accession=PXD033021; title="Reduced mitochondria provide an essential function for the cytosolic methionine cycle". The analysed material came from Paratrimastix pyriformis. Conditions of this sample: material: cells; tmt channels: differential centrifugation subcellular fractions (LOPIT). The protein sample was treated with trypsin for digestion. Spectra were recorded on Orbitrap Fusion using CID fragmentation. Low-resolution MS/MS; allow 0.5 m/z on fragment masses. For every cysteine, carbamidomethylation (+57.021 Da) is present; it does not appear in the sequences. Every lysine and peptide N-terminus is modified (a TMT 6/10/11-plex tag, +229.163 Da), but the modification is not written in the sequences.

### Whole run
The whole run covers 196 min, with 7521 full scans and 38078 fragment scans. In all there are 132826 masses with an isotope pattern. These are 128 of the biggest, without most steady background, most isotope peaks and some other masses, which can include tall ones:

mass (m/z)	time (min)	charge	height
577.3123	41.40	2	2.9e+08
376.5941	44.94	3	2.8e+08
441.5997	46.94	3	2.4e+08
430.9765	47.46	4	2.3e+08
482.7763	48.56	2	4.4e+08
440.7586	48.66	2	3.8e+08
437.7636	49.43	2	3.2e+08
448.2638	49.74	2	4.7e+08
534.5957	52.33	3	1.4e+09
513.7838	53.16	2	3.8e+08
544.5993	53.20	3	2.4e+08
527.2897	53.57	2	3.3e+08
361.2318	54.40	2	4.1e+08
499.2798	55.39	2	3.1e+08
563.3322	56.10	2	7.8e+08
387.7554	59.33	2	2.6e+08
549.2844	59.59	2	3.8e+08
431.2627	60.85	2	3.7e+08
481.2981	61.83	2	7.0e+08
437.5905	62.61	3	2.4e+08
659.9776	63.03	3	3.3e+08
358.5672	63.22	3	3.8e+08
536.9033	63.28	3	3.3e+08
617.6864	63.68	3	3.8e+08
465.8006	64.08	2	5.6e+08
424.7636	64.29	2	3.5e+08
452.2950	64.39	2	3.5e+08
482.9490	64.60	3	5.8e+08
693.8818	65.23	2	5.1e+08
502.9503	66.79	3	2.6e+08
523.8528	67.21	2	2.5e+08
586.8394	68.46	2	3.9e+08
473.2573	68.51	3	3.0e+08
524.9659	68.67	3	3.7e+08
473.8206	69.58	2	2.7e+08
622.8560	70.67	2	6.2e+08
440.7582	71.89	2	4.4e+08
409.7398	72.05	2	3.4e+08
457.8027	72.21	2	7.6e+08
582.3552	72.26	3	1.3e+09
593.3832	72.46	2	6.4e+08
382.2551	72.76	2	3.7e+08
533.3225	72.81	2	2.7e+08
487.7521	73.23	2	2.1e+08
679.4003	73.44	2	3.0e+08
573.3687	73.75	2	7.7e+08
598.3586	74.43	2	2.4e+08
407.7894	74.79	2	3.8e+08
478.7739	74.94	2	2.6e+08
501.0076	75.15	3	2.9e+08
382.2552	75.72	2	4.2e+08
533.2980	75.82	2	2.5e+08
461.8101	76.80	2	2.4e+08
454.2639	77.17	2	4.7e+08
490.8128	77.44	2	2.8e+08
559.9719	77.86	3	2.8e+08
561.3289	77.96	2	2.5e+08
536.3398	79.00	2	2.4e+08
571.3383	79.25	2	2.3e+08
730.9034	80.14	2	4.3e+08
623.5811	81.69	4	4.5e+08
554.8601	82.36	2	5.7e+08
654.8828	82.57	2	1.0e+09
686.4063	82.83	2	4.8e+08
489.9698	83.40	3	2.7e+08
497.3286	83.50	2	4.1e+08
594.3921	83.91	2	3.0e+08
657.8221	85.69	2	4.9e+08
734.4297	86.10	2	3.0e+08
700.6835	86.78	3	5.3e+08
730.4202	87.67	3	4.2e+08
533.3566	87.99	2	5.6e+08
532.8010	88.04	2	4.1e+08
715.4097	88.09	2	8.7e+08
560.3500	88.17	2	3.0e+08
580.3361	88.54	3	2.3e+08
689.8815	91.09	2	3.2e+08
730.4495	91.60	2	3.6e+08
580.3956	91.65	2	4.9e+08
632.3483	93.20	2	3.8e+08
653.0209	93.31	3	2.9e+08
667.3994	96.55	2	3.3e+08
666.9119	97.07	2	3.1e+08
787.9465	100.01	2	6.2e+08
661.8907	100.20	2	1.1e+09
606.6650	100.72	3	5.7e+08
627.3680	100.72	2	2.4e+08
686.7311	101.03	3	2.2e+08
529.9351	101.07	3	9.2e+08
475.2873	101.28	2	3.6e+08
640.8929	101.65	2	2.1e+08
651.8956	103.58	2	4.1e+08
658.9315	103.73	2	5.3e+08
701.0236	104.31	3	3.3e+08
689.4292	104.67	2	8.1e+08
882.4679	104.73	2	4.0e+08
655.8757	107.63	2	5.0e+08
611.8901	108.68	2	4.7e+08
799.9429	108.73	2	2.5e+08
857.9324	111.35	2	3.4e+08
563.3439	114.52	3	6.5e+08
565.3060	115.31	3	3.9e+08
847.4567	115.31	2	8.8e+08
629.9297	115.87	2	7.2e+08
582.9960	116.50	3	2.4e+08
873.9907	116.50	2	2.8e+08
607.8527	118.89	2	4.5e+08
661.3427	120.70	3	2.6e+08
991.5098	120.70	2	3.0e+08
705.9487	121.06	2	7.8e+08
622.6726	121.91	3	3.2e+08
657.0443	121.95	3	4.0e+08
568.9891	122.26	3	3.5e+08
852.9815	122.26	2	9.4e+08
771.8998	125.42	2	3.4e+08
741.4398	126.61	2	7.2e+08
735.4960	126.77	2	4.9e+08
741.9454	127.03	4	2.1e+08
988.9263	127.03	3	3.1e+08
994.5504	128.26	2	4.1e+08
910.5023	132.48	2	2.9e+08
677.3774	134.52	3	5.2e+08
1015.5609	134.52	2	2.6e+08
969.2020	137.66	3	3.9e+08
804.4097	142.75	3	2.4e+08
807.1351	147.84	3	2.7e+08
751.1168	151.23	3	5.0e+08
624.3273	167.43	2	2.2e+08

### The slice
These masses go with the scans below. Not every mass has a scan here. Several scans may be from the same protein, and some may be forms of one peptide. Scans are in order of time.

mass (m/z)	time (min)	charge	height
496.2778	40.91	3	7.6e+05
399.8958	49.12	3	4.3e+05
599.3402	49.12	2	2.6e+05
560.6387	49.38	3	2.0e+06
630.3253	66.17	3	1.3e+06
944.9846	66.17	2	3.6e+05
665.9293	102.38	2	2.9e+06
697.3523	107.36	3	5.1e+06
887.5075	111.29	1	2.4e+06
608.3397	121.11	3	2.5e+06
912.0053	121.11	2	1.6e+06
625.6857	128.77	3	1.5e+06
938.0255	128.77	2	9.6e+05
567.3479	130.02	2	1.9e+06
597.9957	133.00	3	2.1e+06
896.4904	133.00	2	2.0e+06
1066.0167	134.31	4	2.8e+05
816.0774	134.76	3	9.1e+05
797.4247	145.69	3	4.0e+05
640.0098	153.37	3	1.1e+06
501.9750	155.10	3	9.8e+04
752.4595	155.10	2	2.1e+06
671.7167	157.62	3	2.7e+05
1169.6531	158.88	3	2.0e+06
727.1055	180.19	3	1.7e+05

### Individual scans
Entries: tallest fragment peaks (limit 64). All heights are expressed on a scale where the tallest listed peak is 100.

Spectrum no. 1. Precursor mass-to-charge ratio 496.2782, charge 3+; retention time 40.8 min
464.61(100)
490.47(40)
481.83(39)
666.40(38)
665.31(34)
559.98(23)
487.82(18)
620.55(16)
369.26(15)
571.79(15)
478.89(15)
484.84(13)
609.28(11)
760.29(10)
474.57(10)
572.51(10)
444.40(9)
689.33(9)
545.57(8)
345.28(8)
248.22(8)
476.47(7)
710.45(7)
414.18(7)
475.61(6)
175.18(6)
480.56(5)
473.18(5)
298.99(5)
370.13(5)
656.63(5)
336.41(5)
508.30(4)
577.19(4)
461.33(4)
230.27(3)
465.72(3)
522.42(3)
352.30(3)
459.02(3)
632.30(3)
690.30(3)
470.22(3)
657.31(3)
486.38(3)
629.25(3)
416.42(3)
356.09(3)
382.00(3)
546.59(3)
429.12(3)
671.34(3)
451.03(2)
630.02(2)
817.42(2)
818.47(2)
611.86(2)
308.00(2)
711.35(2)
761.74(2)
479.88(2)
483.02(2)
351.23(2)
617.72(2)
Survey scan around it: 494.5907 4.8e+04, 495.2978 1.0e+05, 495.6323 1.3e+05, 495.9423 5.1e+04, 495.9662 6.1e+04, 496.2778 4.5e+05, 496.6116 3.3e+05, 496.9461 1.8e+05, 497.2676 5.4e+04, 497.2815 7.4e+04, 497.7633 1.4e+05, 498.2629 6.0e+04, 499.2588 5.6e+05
Interpreted peaks: 175.18: y1 +R, 369.26: y3 +PP, 522.42: y10++, 571.79: y11++ +V, 345.28: b1 +D, 444.40: b2 +V, 545.57: b3 +T, 632.30: b4 +S, 689.33: b5 +G, 760.29: b6 +A, 481.83: b8++ +TT, 559.98: b9++ +R, 609.28: y5-NH3, 416.42: a2, 490.47: parent-H2O+++, 370.13: y3 isotope, 546.59: b3 isotope, 690.30: b5 isotope
Possible sequences:
* DVTSGATTRPPR 99%
Source protein: Uncharacterized protein (PAPYR_8049, A0ABQ8UBJ9)

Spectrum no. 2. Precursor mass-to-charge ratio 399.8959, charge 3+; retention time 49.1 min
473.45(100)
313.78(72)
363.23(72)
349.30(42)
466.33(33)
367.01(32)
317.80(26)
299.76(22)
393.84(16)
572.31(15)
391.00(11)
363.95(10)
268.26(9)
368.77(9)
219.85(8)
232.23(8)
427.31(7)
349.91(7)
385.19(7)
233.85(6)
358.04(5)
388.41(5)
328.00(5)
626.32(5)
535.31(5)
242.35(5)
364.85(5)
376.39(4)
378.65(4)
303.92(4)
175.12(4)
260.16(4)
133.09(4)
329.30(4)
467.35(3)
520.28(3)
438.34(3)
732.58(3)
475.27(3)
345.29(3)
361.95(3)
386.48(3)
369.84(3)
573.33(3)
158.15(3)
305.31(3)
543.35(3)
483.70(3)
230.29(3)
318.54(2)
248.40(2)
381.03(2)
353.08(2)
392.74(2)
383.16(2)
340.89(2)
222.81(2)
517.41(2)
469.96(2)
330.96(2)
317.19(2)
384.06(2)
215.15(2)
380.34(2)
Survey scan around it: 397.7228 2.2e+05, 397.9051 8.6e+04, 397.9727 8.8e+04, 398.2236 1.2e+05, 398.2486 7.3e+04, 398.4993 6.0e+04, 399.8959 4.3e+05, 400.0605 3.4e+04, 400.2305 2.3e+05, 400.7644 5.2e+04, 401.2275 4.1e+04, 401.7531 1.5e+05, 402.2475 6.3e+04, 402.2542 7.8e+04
Interpreted peaks: 175.12: y1 +R, 232.23: y2 +G, 345.29: y3 +L, 473.45: y5 +AG, 572.31: y6 +V, 367.01: y7++ +C, 329.30: b1 +V, 466.33: b2 +H, 626.32: b3 +C, 313.78: b3++, 363.23: b4++ +V, 438.34: a2, 393.84: parent-H2O+++, 467.35: b2 isotope, 573.33: y6 isotope
Possible sequences:
* VHCVAGLGR 99%
Source protein: Uncharacterized protein (PAPYR_3951, A0ABQ8UM56)

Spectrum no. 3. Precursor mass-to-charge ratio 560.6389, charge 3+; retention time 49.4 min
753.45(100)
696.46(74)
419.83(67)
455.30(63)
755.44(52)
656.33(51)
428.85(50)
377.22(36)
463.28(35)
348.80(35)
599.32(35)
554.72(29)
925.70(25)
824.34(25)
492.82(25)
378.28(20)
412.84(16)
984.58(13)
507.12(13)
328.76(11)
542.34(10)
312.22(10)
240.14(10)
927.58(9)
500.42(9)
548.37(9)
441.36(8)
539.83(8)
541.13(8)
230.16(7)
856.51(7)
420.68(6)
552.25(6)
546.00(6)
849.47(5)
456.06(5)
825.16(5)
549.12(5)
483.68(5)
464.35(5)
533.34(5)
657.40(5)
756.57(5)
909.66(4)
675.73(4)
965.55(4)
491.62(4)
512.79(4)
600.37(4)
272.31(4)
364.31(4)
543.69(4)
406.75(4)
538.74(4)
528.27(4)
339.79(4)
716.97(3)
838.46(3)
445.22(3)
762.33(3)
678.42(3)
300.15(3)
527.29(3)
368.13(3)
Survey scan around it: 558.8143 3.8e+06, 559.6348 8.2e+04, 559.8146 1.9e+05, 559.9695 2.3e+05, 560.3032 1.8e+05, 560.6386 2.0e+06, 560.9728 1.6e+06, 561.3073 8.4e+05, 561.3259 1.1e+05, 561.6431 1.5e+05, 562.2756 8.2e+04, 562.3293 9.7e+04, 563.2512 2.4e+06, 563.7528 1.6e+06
Interpreted peaks: 312.22: y2 +HR, 441.36: y3 +E, 542.34: y4 +T, 599.32: y5 +G, 696.46: y6 +P, 348.80: y6++, 377.22: y7++ +G, 824.34: y8 +A, 412.84: y8++, 925.70: y9 +T, 463.28: y9++, 512.79: y10++ +V, 500.42: b4, 656.33: b6 +VG, 328.76: b6++, 755.44: b7 +V, 856.51: b8 +T, 428.85: b8++, 927.58: b9 +A, 984.58: b10 +G, 492.82: b10++, 678.42: y6-H2O, 419.83: b8-H2O++, 455.30: b9-H2O++, 753.45: y7 or b15++, 554.72: parent-H2O+++, 600.37: y5 isotope, 657.40: b6 isotope, 756.57: b7 isotope, 825.16: y8 isotope
Possible sequences:
* AAAGVGVTAGPGTEHR 99%
Source protein: Proteasome activator subunit 4 (PAPYR_5487, A0ABQ8UJY1)

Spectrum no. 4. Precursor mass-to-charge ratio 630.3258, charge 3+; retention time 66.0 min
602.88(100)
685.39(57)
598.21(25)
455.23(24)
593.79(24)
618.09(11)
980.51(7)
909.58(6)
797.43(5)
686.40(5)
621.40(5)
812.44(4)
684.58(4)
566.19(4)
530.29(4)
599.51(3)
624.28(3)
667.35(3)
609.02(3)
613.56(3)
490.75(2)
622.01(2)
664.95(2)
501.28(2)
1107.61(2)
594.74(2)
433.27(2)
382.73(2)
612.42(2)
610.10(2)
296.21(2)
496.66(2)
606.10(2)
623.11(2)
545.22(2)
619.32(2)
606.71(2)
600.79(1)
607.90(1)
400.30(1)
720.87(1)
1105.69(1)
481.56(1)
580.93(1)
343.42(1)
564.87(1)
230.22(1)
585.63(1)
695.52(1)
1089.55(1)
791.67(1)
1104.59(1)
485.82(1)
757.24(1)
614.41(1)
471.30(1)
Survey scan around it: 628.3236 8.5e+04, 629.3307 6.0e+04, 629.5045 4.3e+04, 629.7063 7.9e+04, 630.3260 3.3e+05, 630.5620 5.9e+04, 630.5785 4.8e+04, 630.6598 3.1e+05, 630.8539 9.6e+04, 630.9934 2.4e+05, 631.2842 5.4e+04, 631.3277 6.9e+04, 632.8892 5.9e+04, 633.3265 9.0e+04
Interpreted peaks: 812.44: y7, 909.58: y8 +P, 455.23: y8++, 1107.61: y10 +PT, 602.88: y11++ +P, 501.28: b3 +AAE, 598.21: b4 +P, 685.39: b5 +S, 980.51: b8 +PPT, 490.75: b8++, 593.79: y11-H2O++, 667.35: b5-H2O, 530.29: b9-H2O++, 686.40: b5 isotope
Possible sequences:
* AAEPSPPTPPEGEQPR 90%
Source protein: S-adenosylmethionine-dependent methyltransferase (PAPYR_994, A0ABQ8UTB0)

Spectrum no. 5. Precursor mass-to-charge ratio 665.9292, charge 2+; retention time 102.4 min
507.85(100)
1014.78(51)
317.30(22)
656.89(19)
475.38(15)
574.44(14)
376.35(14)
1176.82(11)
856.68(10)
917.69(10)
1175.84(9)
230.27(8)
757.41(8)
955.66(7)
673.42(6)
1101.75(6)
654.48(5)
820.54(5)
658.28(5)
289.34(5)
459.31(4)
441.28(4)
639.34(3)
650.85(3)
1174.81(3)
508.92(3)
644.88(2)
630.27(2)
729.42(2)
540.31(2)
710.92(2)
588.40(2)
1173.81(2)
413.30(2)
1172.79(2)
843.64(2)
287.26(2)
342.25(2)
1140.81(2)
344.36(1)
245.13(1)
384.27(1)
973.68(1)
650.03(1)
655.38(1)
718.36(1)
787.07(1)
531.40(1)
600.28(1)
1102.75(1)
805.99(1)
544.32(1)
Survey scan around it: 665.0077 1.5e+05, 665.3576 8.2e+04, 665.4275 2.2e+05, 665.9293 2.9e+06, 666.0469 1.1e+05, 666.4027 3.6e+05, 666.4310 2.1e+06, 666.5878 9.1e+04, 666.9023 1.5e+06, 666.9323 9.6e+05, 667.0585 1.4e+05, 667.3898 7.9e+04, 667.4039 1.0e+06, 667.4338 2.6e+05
Interpreted peaks: 376.35: y1 +K, 475.38: y2 +V, 574.44: y3 +V, 673.42: y4 +V, 820.54: y5 +F, 917.69: y6 +P, 459.31: y6++, 1014.78: y7 +P, 507.85: y7++, 317.30: b1 +S, 658.28: b4 +PPF, 757.41: b5 +V, 856.68: b6 +V, 955.66: b7 +V, 289.34: a1, 729.42: a5, 656.89: parent-H2O++
Possible sequences:
* SPPFVVVK 99%
Source protein: S-adenosylmethionine-dependent methyltransferase (PAPYR_994, A0ABQ8UTB0)

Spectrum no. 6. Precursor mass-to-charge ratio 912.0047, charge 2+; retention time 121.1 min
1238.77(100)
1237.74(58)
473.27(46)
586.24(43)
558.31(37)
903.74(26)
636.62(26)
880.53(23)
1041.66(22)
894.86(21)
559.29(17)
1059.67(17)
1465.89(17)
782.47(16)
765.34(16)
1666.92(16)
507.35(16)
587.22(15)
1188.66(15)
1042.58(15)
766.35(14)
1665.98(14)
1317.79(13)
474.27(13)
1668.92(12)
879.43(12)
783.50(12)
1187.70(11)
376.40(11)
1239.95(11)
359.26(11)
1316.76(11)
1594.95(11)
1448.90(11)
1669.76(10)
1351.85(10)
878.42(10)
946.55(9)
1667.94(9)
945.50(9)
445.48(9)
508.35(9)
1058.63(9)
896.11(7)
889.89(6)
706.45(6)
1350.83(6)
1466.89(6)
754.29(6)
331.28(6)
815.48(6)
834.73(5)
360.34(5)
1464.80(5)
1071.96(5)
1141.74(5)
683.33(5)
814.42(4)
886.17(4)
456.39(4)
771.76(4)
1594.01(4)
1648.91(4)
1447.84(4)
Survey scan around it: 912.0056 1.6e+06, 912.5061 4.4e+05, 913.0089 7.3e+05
Interpreted peaks: 376.40: y1 +K, 507.35: y2 +M, 636.62: y3 +E, 765.34: y4 +E, 878.42: y5 +I, 1041.66: y6 +Y, 1237.74: y8 +PV, 1350.83: y9 +L, 1464.80: y10 +N, 359.26: b1 +E, 473.27: b2 +N, 586.24: b3 +L, 683.33: b4 +P, 782.47: b5 +V, 945.50: b6 +Y, 1058.63: b7 +I, 1187.70: b8 +E, 1316.76: b9 +E, 456.39: b2-NH3, 331.28: a1, 445.48: a2, 558.31: a3, 474.27: b2 isotope, 587.22: b3 isotope, 1042.58: y6 isotope
Possible sequences:
* ENLPVYIEEMK 99%
Source protein: Uncharacterized protein (PAPYR_3951, A0ABQ8UM56)

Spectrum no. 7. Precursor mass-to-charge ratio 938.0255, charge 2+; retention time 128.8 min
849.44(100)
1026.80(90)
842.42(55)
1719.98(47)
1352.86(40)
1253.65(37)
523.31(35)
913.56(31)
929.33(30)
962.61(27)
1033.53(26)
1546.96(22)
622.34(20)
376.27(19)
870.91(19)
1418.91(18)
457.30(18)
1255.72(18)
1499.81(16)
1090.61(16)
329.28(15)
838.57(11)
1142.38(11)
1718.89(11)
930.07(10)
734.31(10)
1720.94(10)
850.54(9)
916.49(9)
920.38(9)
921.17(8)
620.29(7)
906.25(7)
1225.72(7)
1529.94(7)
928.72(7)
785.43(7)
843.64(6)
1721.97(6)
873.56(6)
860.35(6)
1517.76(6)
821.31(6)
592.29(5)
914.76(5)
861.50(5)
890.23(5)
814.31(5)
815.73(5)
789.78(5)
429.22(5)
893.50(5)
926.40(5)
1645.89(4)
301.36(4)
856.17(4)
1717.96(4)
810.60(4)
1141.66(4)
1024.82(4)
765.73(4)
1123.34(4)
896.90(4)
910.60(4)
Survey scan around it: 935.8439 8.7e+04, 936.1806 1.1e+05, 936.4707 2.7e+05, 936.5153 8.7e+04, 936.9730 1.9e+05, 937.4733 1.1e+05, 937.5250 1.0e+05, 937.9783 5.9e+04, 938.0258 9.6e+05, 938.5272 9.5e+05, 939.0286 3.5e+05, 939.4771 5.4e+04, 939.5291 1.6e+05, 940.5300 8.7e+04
Interpreted peaks: 376.27: y1 +K, 523.31: y2 +F, 622.34: y3 +V, 785.43: y4 +Y, 842.42: y5 +G, 913.56: y6 +A, 1026.80: y7 +L, 1141.66: y8 +D, 1255.72: y9 +N, 1418.91: y10 +Y, 1546.96: y11 +Q, 329.28: b1 +V, 457.30: b2 +Q, 620.29: b3 +Y, 734.31: b4 +N, 849.44: b5 +D, 962.61: b6 +L, 1033.53: b7 +A, 1090.61: b8 +G, 1253.65: b9 +Y, 1352.86: b10 +V, 1499.81: b11 +F, 1529.94: y11-NH3, 301.36: a1, 429.22: a2, 592.29: a3, 1225.72: a9, 929.33: parent-H2O++, 850.54: b5 isotope, 914.76: y6 isotope
Possible sequences:
* VQYNDLAGYVFK 99%
Source protein: Proteasome activator subunit 4 (PAPYR_5487, A0ABQ8UJY1)

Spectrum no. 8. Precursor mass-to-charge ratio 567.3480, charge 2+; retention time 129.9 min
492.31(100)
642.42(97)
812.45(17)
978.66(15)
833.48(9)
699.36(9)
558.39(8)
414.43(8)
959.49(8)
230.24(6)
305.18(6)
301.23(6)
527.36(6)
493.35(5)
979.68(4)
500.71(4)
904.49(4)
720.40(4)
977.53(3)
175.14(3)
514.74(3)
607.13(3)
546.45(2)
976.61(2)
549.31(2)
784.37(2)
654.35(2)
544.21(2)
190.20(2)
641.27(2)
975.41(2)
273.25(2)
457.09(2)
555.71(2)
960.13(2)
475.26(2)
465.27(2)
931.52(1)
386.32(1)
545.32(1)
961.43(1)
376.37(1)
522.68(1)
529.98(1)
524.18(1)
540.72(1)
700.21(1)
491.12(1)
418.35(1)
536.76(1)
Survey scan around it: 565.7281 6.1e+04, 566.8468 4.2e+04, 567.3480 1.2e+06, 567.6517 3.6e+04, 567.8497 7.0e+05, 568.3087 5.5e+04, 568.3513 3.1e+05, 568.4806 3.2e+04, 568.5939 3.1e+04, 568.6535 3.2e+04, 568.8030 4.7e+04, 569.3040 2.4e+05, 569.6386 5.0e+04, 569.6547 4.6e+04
Interpreted peaks: 175.14: y1 +R, 492.31: y4 +GLF, 720.40: y6 +LD, 833.48: y7 +L, 301.23: b1 +A, 414.43: b2 +L, 527.36: b3 +L, 642.42: b4 +D, 699.36: b5 +G, 812.45: b6 +L, 959.49: b7 +F, 305.18: y2-NH3, 558.39: parent-H2O++, 493.35: y4 isotope, 700.21: b5 isotope
Possible sequences:
* ALLDGLFR 99%
Source protein: Proteasome activator subunit 4 (PAPYR_5487, A0ABQ8UJY1)

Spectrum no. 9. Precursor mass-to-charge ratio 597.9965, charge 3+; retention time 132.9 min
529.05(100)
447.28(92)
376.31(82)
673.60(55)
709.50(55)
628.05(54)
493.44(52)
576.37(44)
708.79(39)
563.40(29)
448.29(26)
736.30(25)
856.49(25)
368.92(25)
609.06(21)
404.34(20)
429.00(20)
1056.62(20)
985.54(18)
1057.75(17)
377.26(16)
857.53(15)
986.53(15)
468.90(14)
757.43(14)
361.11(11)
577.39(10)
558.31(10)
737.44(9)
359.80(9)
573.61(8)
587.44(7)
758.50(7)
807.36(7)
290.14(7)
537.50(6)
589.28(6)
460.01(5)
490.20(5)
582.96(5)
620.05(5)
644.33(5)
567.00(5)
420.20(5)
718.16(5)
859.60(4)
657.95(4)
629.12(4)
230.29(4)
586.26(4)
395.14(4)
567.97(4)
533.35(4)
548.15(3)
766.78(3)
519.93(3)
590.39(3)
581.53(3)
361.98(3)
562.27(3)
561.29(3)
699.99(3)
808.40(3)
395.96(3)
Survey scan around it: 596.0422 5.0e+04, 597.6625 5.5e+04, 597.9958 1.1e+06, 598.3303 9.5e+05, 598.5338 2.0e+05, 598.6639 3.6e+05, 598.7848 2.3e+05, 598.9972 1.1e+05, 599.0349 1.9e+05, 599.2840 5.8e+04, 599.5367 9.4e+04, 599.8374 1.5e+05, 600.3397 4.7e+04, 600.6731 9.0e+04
Interpreted peaks: 376.31: y1 +K, 447.28: y2 +A, 576.37: y3 +E, 736.30: y4 +C, 368.92: y4++, 807.36: y5 +A, 404.34: y5++, 468.90: y6++ +E, 644.33: b3 +WLD, 757.43: b4 +L, 856.49: b5 +V, 429.00: b5++, 985.54: b6 +E, 493.44: b6++, 1056.62: b7 +A, 529.05: b7++, 609.06: b8++ +C, 673.60: b9++ +E, 708.79: b10++ +A, 558.31: y3-H2O, 377.26: y1 isotope, 448.29: y2 isotope, 577.39: y3 isotope, 737.44: y4 isotope, 758.50: b4 isotope, 808.40: y5 isotope, 857.53: b5 isotope
Possible sequences:
* WLDLVEACEAK 99%
Source protein: Uncharacterized protein (PAPYR_3951, A0ABQ8UM56)

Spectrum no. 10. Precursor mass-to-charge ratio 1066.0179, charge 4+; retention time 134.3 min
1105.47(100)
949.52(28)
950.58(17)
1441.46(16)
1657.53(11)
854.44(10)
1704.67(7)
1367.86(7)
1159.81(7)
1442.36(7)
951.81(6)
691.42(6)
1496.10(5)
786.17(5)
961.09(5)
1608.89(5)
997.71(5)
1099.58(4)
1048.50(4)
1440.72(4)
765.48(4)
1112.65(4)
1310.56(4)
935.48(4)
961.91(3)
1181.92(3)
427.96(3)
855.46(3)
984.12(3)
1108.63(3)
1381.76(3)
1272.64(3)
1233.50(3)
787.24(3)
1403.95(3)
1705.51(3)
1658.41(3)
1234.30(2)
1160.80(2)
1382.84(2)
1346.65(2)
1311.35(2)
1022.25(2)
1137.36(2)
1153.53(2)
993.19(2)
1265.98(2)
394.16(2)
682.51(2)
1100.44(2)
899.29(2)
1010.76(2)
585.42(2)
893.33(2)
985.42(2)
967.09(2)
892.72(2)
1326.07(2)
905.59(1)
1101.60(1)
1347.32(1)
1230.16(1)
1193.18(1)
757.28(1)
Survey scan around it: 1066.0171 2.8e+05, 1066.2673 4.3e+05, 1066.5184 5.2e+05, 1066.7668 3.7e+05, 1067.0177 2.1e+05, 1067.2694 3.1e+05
Interpreted peaks: 854.44: y8, 427.96: y8++, 1112.65: y10 +EE, 1381.76: y13 +PDG, 691.42: y13++, 949.52: b6, 1272.64: b9 +PPE, 855.46: y8 isotope, 950.58: b6 isotope, 1382.84: y13 isotope
Possible sequences:
* VCEPAYPPEPVEQAGITVHEWNFPDGEEPPSAVIDR 90%
Source protein: Uncharacterized protein (PAPYR_3951, A0ABQ8UM56)

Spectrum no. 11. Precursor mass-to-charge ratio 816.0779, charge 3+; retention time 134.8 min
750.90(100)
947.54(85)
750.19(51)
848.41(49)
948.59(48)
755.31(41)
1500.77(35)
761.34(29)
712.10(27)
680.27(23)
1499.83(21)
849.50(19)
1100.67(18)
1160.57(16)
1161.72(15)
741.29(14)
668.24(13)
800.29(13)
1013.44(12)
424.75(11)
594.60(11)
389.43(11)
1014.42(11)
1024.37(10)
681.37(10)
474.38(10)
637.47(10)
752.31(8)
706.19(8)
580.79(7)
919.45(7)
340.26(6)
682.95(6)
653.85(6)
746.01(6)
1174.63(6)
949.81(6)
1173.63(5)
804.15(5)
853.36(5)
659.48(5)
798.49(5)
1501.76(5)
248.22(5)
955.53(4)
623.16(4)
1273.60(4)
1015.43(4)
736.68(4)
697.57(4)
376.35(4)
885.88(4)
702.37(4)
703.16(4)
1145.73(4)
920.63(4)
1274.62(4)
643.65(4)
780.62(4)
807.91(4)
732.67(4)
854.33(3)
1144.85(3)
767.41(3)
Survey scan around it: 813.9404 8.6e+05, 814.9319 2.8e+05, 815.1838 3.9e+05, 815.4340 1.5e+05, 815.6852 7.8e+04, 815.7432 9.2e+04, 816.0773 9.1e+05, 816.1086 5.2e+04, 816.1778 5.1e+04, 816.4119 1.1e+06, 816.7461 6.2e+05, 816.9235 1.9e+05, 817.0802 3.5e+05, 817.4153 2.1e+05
Interpreted peaks: none
Possible sequences: not identified

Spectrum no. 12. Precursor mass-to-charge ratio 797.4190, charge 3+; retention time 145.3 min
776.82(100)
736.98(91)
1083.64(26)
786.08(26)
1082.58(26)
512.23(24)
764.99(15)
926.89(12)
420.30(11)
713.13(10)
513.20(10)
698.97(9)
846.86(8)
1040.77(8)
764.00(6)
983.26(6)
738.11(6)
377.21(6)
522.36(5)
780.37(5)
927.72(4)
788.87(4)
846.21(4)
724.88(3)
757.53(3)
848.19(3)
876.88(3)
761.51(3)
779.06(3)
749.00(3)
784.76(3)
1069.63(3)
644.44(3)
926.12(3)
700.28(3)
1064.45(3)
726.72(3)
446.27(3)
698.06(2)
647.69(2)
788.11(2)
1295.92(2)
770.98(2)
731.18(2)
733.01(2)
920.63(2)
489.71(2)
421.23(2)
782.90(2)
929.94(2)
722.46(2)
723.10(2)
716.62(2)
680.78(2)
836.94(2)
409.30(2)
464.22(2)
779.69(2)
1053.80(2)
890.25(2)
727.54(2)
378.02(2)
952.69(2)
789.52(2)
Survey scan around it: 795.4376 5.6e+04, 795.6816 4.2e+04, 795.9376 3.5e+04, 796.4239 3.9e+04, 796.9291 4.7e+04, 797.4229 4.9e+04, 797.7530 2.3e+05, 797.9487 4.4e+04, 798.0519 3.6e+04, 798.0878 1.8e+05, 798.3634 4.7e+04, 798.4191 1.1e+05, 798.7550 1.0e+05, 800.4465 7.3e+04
Interpreted peaks: none
Possible sequences: unassigned

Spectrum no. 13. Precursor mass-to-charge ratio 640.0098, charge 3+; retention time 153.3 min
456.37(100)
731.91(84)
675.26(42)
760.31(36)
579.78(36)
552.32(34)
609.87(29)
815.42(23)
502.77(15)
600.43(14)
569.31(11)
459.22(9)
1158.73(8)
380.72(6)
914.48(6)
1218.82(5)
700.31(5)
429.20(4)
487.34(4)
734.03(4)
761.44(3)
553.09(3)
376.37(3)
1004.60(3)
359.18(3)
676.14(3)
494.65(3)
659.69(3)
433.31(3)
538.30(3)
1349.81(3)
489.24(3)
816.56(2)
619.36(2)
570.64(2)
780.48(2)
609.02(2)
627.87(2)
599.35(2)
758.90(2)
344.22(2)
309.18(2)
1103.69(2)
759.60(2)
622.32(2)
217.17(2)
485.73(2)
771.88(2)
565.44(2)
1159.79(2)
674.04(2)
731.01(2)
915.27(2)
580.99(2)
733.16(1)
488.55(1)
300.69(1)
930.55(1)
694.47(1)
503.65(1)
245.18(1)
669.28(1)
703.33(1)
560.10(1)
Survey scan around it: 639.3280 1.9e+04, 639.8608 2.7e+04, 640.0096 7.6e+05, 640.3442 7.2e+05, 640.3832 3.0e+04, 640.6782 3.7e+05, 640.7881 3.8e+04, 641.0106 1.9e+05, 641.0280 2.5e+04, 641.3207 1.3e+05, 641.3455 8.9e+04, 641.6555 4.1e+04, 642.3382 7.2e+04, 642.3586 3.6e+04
Interpreted peaks: 359.18: y3 +SPR, 456.37: y4 +P, 569.31: y5 +L, 700.31: y6 +M, 815.42: y7 +D, 914.48: y8 +V, 1158.73: y10 +PF, 579.78: y10++, 487.34: b3 +GSL, 600.43: b4 +L, 760.31: b5 +C, 1004.60: b7 +PF, 502.77: b7++, 552.32: b8++ +V, 1218.82: b9 +D, 609.87: b9++, 1349.81: b10 +M, 675.26: b10++, 731.91: b11++ +L, 780.48: b12++ +P, 459.22: a3, 761.44: b5 isotope, 1159.79: y10 isotope
Possible sequences:
* GSLLCPFVDMLPSPR 99%
Source protein: S-adenosylmethionine-dependent methyltransferase (PAPYR_994, A0ABQ8UTB0)

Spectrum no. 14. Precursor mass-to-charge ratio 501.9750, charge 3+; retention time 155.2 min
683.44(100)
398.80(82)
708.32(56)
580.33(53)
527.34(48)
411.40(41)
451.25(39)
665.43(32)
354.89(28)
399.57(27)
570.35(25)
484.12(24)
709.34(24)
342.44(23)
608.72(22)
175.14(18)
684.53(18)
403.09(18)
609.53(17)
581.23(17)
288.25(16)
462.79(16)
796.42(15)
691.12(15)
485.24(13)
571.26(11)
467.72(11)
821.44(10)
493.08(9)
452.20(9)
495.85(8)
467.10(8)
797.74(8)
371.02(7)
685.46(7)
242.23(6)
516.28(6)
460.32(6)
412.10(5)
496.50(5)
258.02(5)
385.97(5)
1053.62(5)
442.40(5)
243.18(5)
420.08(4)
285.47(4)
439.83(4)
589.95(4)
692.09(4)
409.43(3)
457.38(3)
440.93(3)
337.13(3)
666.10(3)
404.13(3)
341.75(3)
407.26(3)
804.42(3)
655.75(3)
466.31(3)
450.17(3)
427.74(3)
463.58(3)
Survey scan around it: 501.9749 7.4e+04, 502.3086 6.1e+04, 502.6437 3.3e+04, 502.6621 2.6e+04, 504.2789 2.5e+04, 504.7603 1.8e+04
Interpreted peaks: 175.14: y1 +R, 288.25: y2 +L, 451.25: y3 +Y, 580.33: y4 +E, 708.32: y5 +Q, 354.89: y5++, 821.44: y6 +L, 411.40: y6++, 467.72: y7++ +L, 442.40: b2 +VL, 570.35: b4 +AG, 683.44: b5 +L, 342.44: b5++, 796.42: b6 +L, 398.80: b6++, 462.79: b7++ +Q, 1053.62: b8 +E, 527.34: b8++, 608.72: b9++ +Y, 665.43: b10++ +L, 804.42: y6-NH3, 452.20: y3 isotope, 571.26: b4 isotope, 581.23: y4 isotope, 684.53: b5 isotope, 709.34: y5 isotope
Possible sequences:
* VLAGLLQEYLR 99%
Source protein: S-adenosylmethionine-dependent methyltransferase (PAPYR_994, A0ABQ8UTB0)

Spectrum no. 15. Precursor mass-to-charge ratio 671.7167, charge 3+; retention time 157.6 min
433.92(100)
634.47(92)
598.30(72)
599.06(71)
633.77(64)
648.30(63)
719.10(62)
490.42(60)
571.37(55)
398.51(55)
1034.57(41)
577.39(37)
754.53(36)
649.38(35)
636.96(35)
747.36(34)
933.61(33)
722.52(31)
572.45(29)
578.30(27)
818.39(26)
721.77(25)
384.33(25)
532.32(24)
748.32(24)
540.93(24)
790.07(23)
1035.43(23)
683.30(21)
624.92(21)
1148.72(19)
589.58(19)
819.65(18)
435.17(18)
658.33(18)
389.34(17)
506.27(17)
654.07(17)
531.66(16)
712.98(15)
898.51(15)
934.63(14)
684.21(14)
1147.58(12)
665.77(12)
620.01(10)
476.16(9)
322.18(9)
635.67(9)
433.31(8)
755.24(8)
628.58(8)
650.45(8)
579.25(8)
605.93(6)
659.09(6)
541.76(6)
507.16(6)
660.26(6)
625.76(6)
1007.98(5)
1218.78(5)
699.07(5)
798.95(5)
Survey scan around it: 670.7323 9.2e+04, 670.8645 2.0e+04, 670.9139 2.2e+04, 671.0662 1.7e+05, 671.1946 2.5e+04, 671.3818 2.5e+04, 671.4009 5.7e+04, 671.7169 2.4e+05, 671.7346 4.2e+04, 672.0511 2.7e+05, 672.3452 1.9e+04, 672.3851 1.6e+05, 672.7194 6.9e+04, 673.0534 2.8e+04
Interpreted peaks: 322.18: y2 +FR, 435.17: y3 +L, 506.27: y4 +A, 577.39: y5 +A, 648.30: y6 +A, 747.36: y7 +V, 818.39: y8 +A, 933.61: y9 +D, 1034.57: y10 +T, 1147.58: y11 +L, 1218.78: y12 +A, 721.77: y14++ +SH, 571.37: b3 +LLD, 658.33: b4 +S, 398.51: b5++ +H, 433.92: b6++ +A, 490.42: b7++ +L, 540.93: b8++ +T, 598.30: b9++ +D, 633.77: b10++ +A, 683.30: b11++ +V, 719.10: b12++ +A, 754.53: b13++ +A, 790.07: b14++ +A, 712.98: y14-H2O++, 589.58: b9-H2O++, 624.92: b10-H2O++, 665.77: parent-H2O+++, 507.16: y4 isotope, 934.63: y9 isotope, 1035.43: y10 isotope
Possible sequences:
* LLDSHALTDAVAAALFR 99%
Source protein: Uncharacterized protein (PAPYR_4654, A0ABQ8UJF4)

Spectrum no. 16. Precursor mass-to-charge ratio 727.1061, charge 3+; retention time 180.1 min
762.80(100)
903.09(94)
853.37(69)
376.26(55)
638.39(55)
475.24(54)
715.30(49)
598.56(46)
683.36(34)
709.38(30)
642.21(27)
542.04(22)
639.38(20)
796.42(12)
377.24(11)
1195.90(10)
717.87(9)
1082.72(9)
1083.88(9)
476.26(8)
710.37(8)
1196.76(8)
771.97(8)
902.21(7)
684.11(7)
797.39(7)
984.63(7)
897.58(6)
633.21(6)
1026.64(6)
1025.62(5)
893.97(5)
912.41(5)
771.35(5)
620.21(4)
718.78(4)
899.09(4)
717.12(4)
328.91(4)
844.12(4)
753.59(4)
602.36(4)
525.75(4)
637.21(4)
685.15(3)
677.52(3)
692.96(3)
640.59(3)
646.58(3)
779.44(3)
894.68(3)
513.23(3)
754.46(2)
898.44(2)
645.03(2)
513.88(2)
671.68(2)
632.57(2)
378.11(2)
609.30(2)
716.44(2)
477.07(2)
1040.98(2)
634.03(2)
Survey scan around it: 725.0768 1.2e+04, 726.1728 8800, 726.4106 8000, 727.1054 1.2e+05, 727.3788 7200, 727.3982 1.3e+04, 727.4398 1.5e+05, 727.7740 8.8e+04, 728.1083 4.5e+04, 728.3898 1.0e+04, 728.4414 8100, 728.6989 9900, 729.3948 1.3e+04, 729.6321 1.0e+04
Interpreted peaks: 376.26: y1 +K, 475.24: y2 +V, 638.39: y3 +Y, 709.38: y4 +A, 796.42: y5 +S, 897.58: y6 +T, 984.63: y7 +S, 912.41: b6, 1025.62: b7 +L, 1082.72: b8 +G, 542.04: b8++, 1195.90: b9 +L, 598.56: b9++, 642.21: b10++ +S, 853.37: b14++, 779.44: y5-NH3, 683.36: b11-H2O++, 762.80: b13-H2O++, 377.24: y1 isotope, 476.26: y2 isotope, 639.38: y3 isotope, 710.37: y4 isotope, 797.39: y5 isotope, 898.44: y6 isotope, 1196.76: b9 isotope
Possible sequences:
* LLLDDLLGLSTSAYVK 99%
Source protein: Proteasome activator subunit 4 (PAPYR_5487, A0ABQ8UJY1)

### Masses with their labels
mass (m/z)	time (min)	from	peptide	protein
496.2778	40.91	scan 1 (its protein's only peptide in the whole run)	DVTSGATTRPPR	Uncharacterized protein (A0ABQ8UBJ9) (rests on one peptide)
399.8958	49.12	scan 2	VHCVAGLGR	Uncharacterized protein (A0ABQ8UM56)
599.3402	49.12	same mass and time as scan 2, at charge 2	VHCVAGLGR	Uncharacterized protein (A0ABQ8UM56)
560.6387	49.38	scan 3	AAAGVGVTAGPGTEHR	Proteasome activator subunit 4 (A0ABQ8UJY1)
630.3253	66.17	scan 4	AAEPSPPTPPEGEQPR	S-adenosylmethionine-dependent methyltransferase (A0ABQ8UTB0)
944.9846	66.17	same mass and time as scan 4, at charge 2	AAEPSPPTPPEGEQPR	S-adenosylmethionine-dependent methyltransferase (A0ABQ8UTB0)
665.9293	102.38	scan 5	SPPFVVVK	S-adenosylmethionine-dependent methyltransferase (A0ABQ8UTB0)
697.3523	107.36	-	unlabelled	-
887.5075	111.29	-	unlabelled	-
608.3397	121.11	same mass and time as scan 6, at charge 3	ENLPVYIEEMK	Uncharacterized protein (A0ABQ8UM56)
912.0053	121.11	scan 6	ENLPVYIEEMK	Uncharacterized protein (A0ABQ8UM56)
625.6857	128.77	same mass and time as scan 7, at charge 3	VQYNDLAGYVFK	Proteasome activator subunit 4 (A0ABQ8UJY1)
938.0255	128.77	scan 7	VQYNDLAGYVFK	Proteasome activator subunit 4 (A0ABQ8UJY1)
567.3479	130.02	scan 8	ALLDGLFR	Proteasome activator subunit 4 (A0ABQ8UJY1)
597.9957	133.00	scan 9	WLDLVEACEAK	Uncharacterized protein (A0ABQ8UM56)
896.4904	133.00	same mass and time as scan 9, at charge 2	WLDLVEACEAK	Uncharacterized protein (A0ABQ8UM56)
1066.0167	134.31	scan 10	VCEPAYPPEPVEQAGITVHEWNFPDGEEPPSAVIDR	Uncharacterized protein (A0ABQ8UM56)
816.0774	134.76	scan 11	unlabelled	-
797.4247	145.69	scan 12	unlabelled	-
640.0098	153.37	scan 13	GSLLCPFVDMLPSPR	S-adenosylmethionine-dependent methyltransferase (A0ABQ8UTB0)
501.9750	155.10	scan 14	VLAGLLQEYLR	S-adenosylmethionine-dependent methyltransferase (A0ABQ8UTB0)
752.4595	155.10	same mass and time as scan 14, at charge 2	VLAGLLQEYLR	S-adenosylmethionine-dependent methyltransferase (A0ABQ8UTB0)
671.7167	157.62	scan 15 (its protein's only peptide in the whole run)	LLDSHALTDAVAAALFR	Uncharacterized protein (A0ABQ8UJF4) (rests on one peptide)
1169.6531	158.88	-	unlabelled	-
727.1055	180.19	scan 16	LLLDDLLGLSTSAYVK	Proteasome activator subunit 4 (A0ABQ8UJY1)

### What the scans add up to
- Scans 2, 6, 9 and 10: 4 peptides of Uncharacterized protein (PAPYR_3951, A0ABQ8UM56). These scans cover residues 7-17, 27-73 and 83-91 of its 144 residues.
- Scans 3, 7, 8 and 16: 4 peptides of Proteasome activator subunit 4 (PAPYR_5487, A0ABQ8UJY1). These scans cover residues 647-662, 804-815, 1300-1307 and 1397-1412 of its 1500 residues.
- Scans 4, 5, 13 and 14: 4 peptides of S-adenosylmethionine-dependent methyltransferase (PAPYR_994, A0ABQ8UTB0). These scans cover residues 347-361, 394-404, 434-449 and 991-998 of its 1026 residues.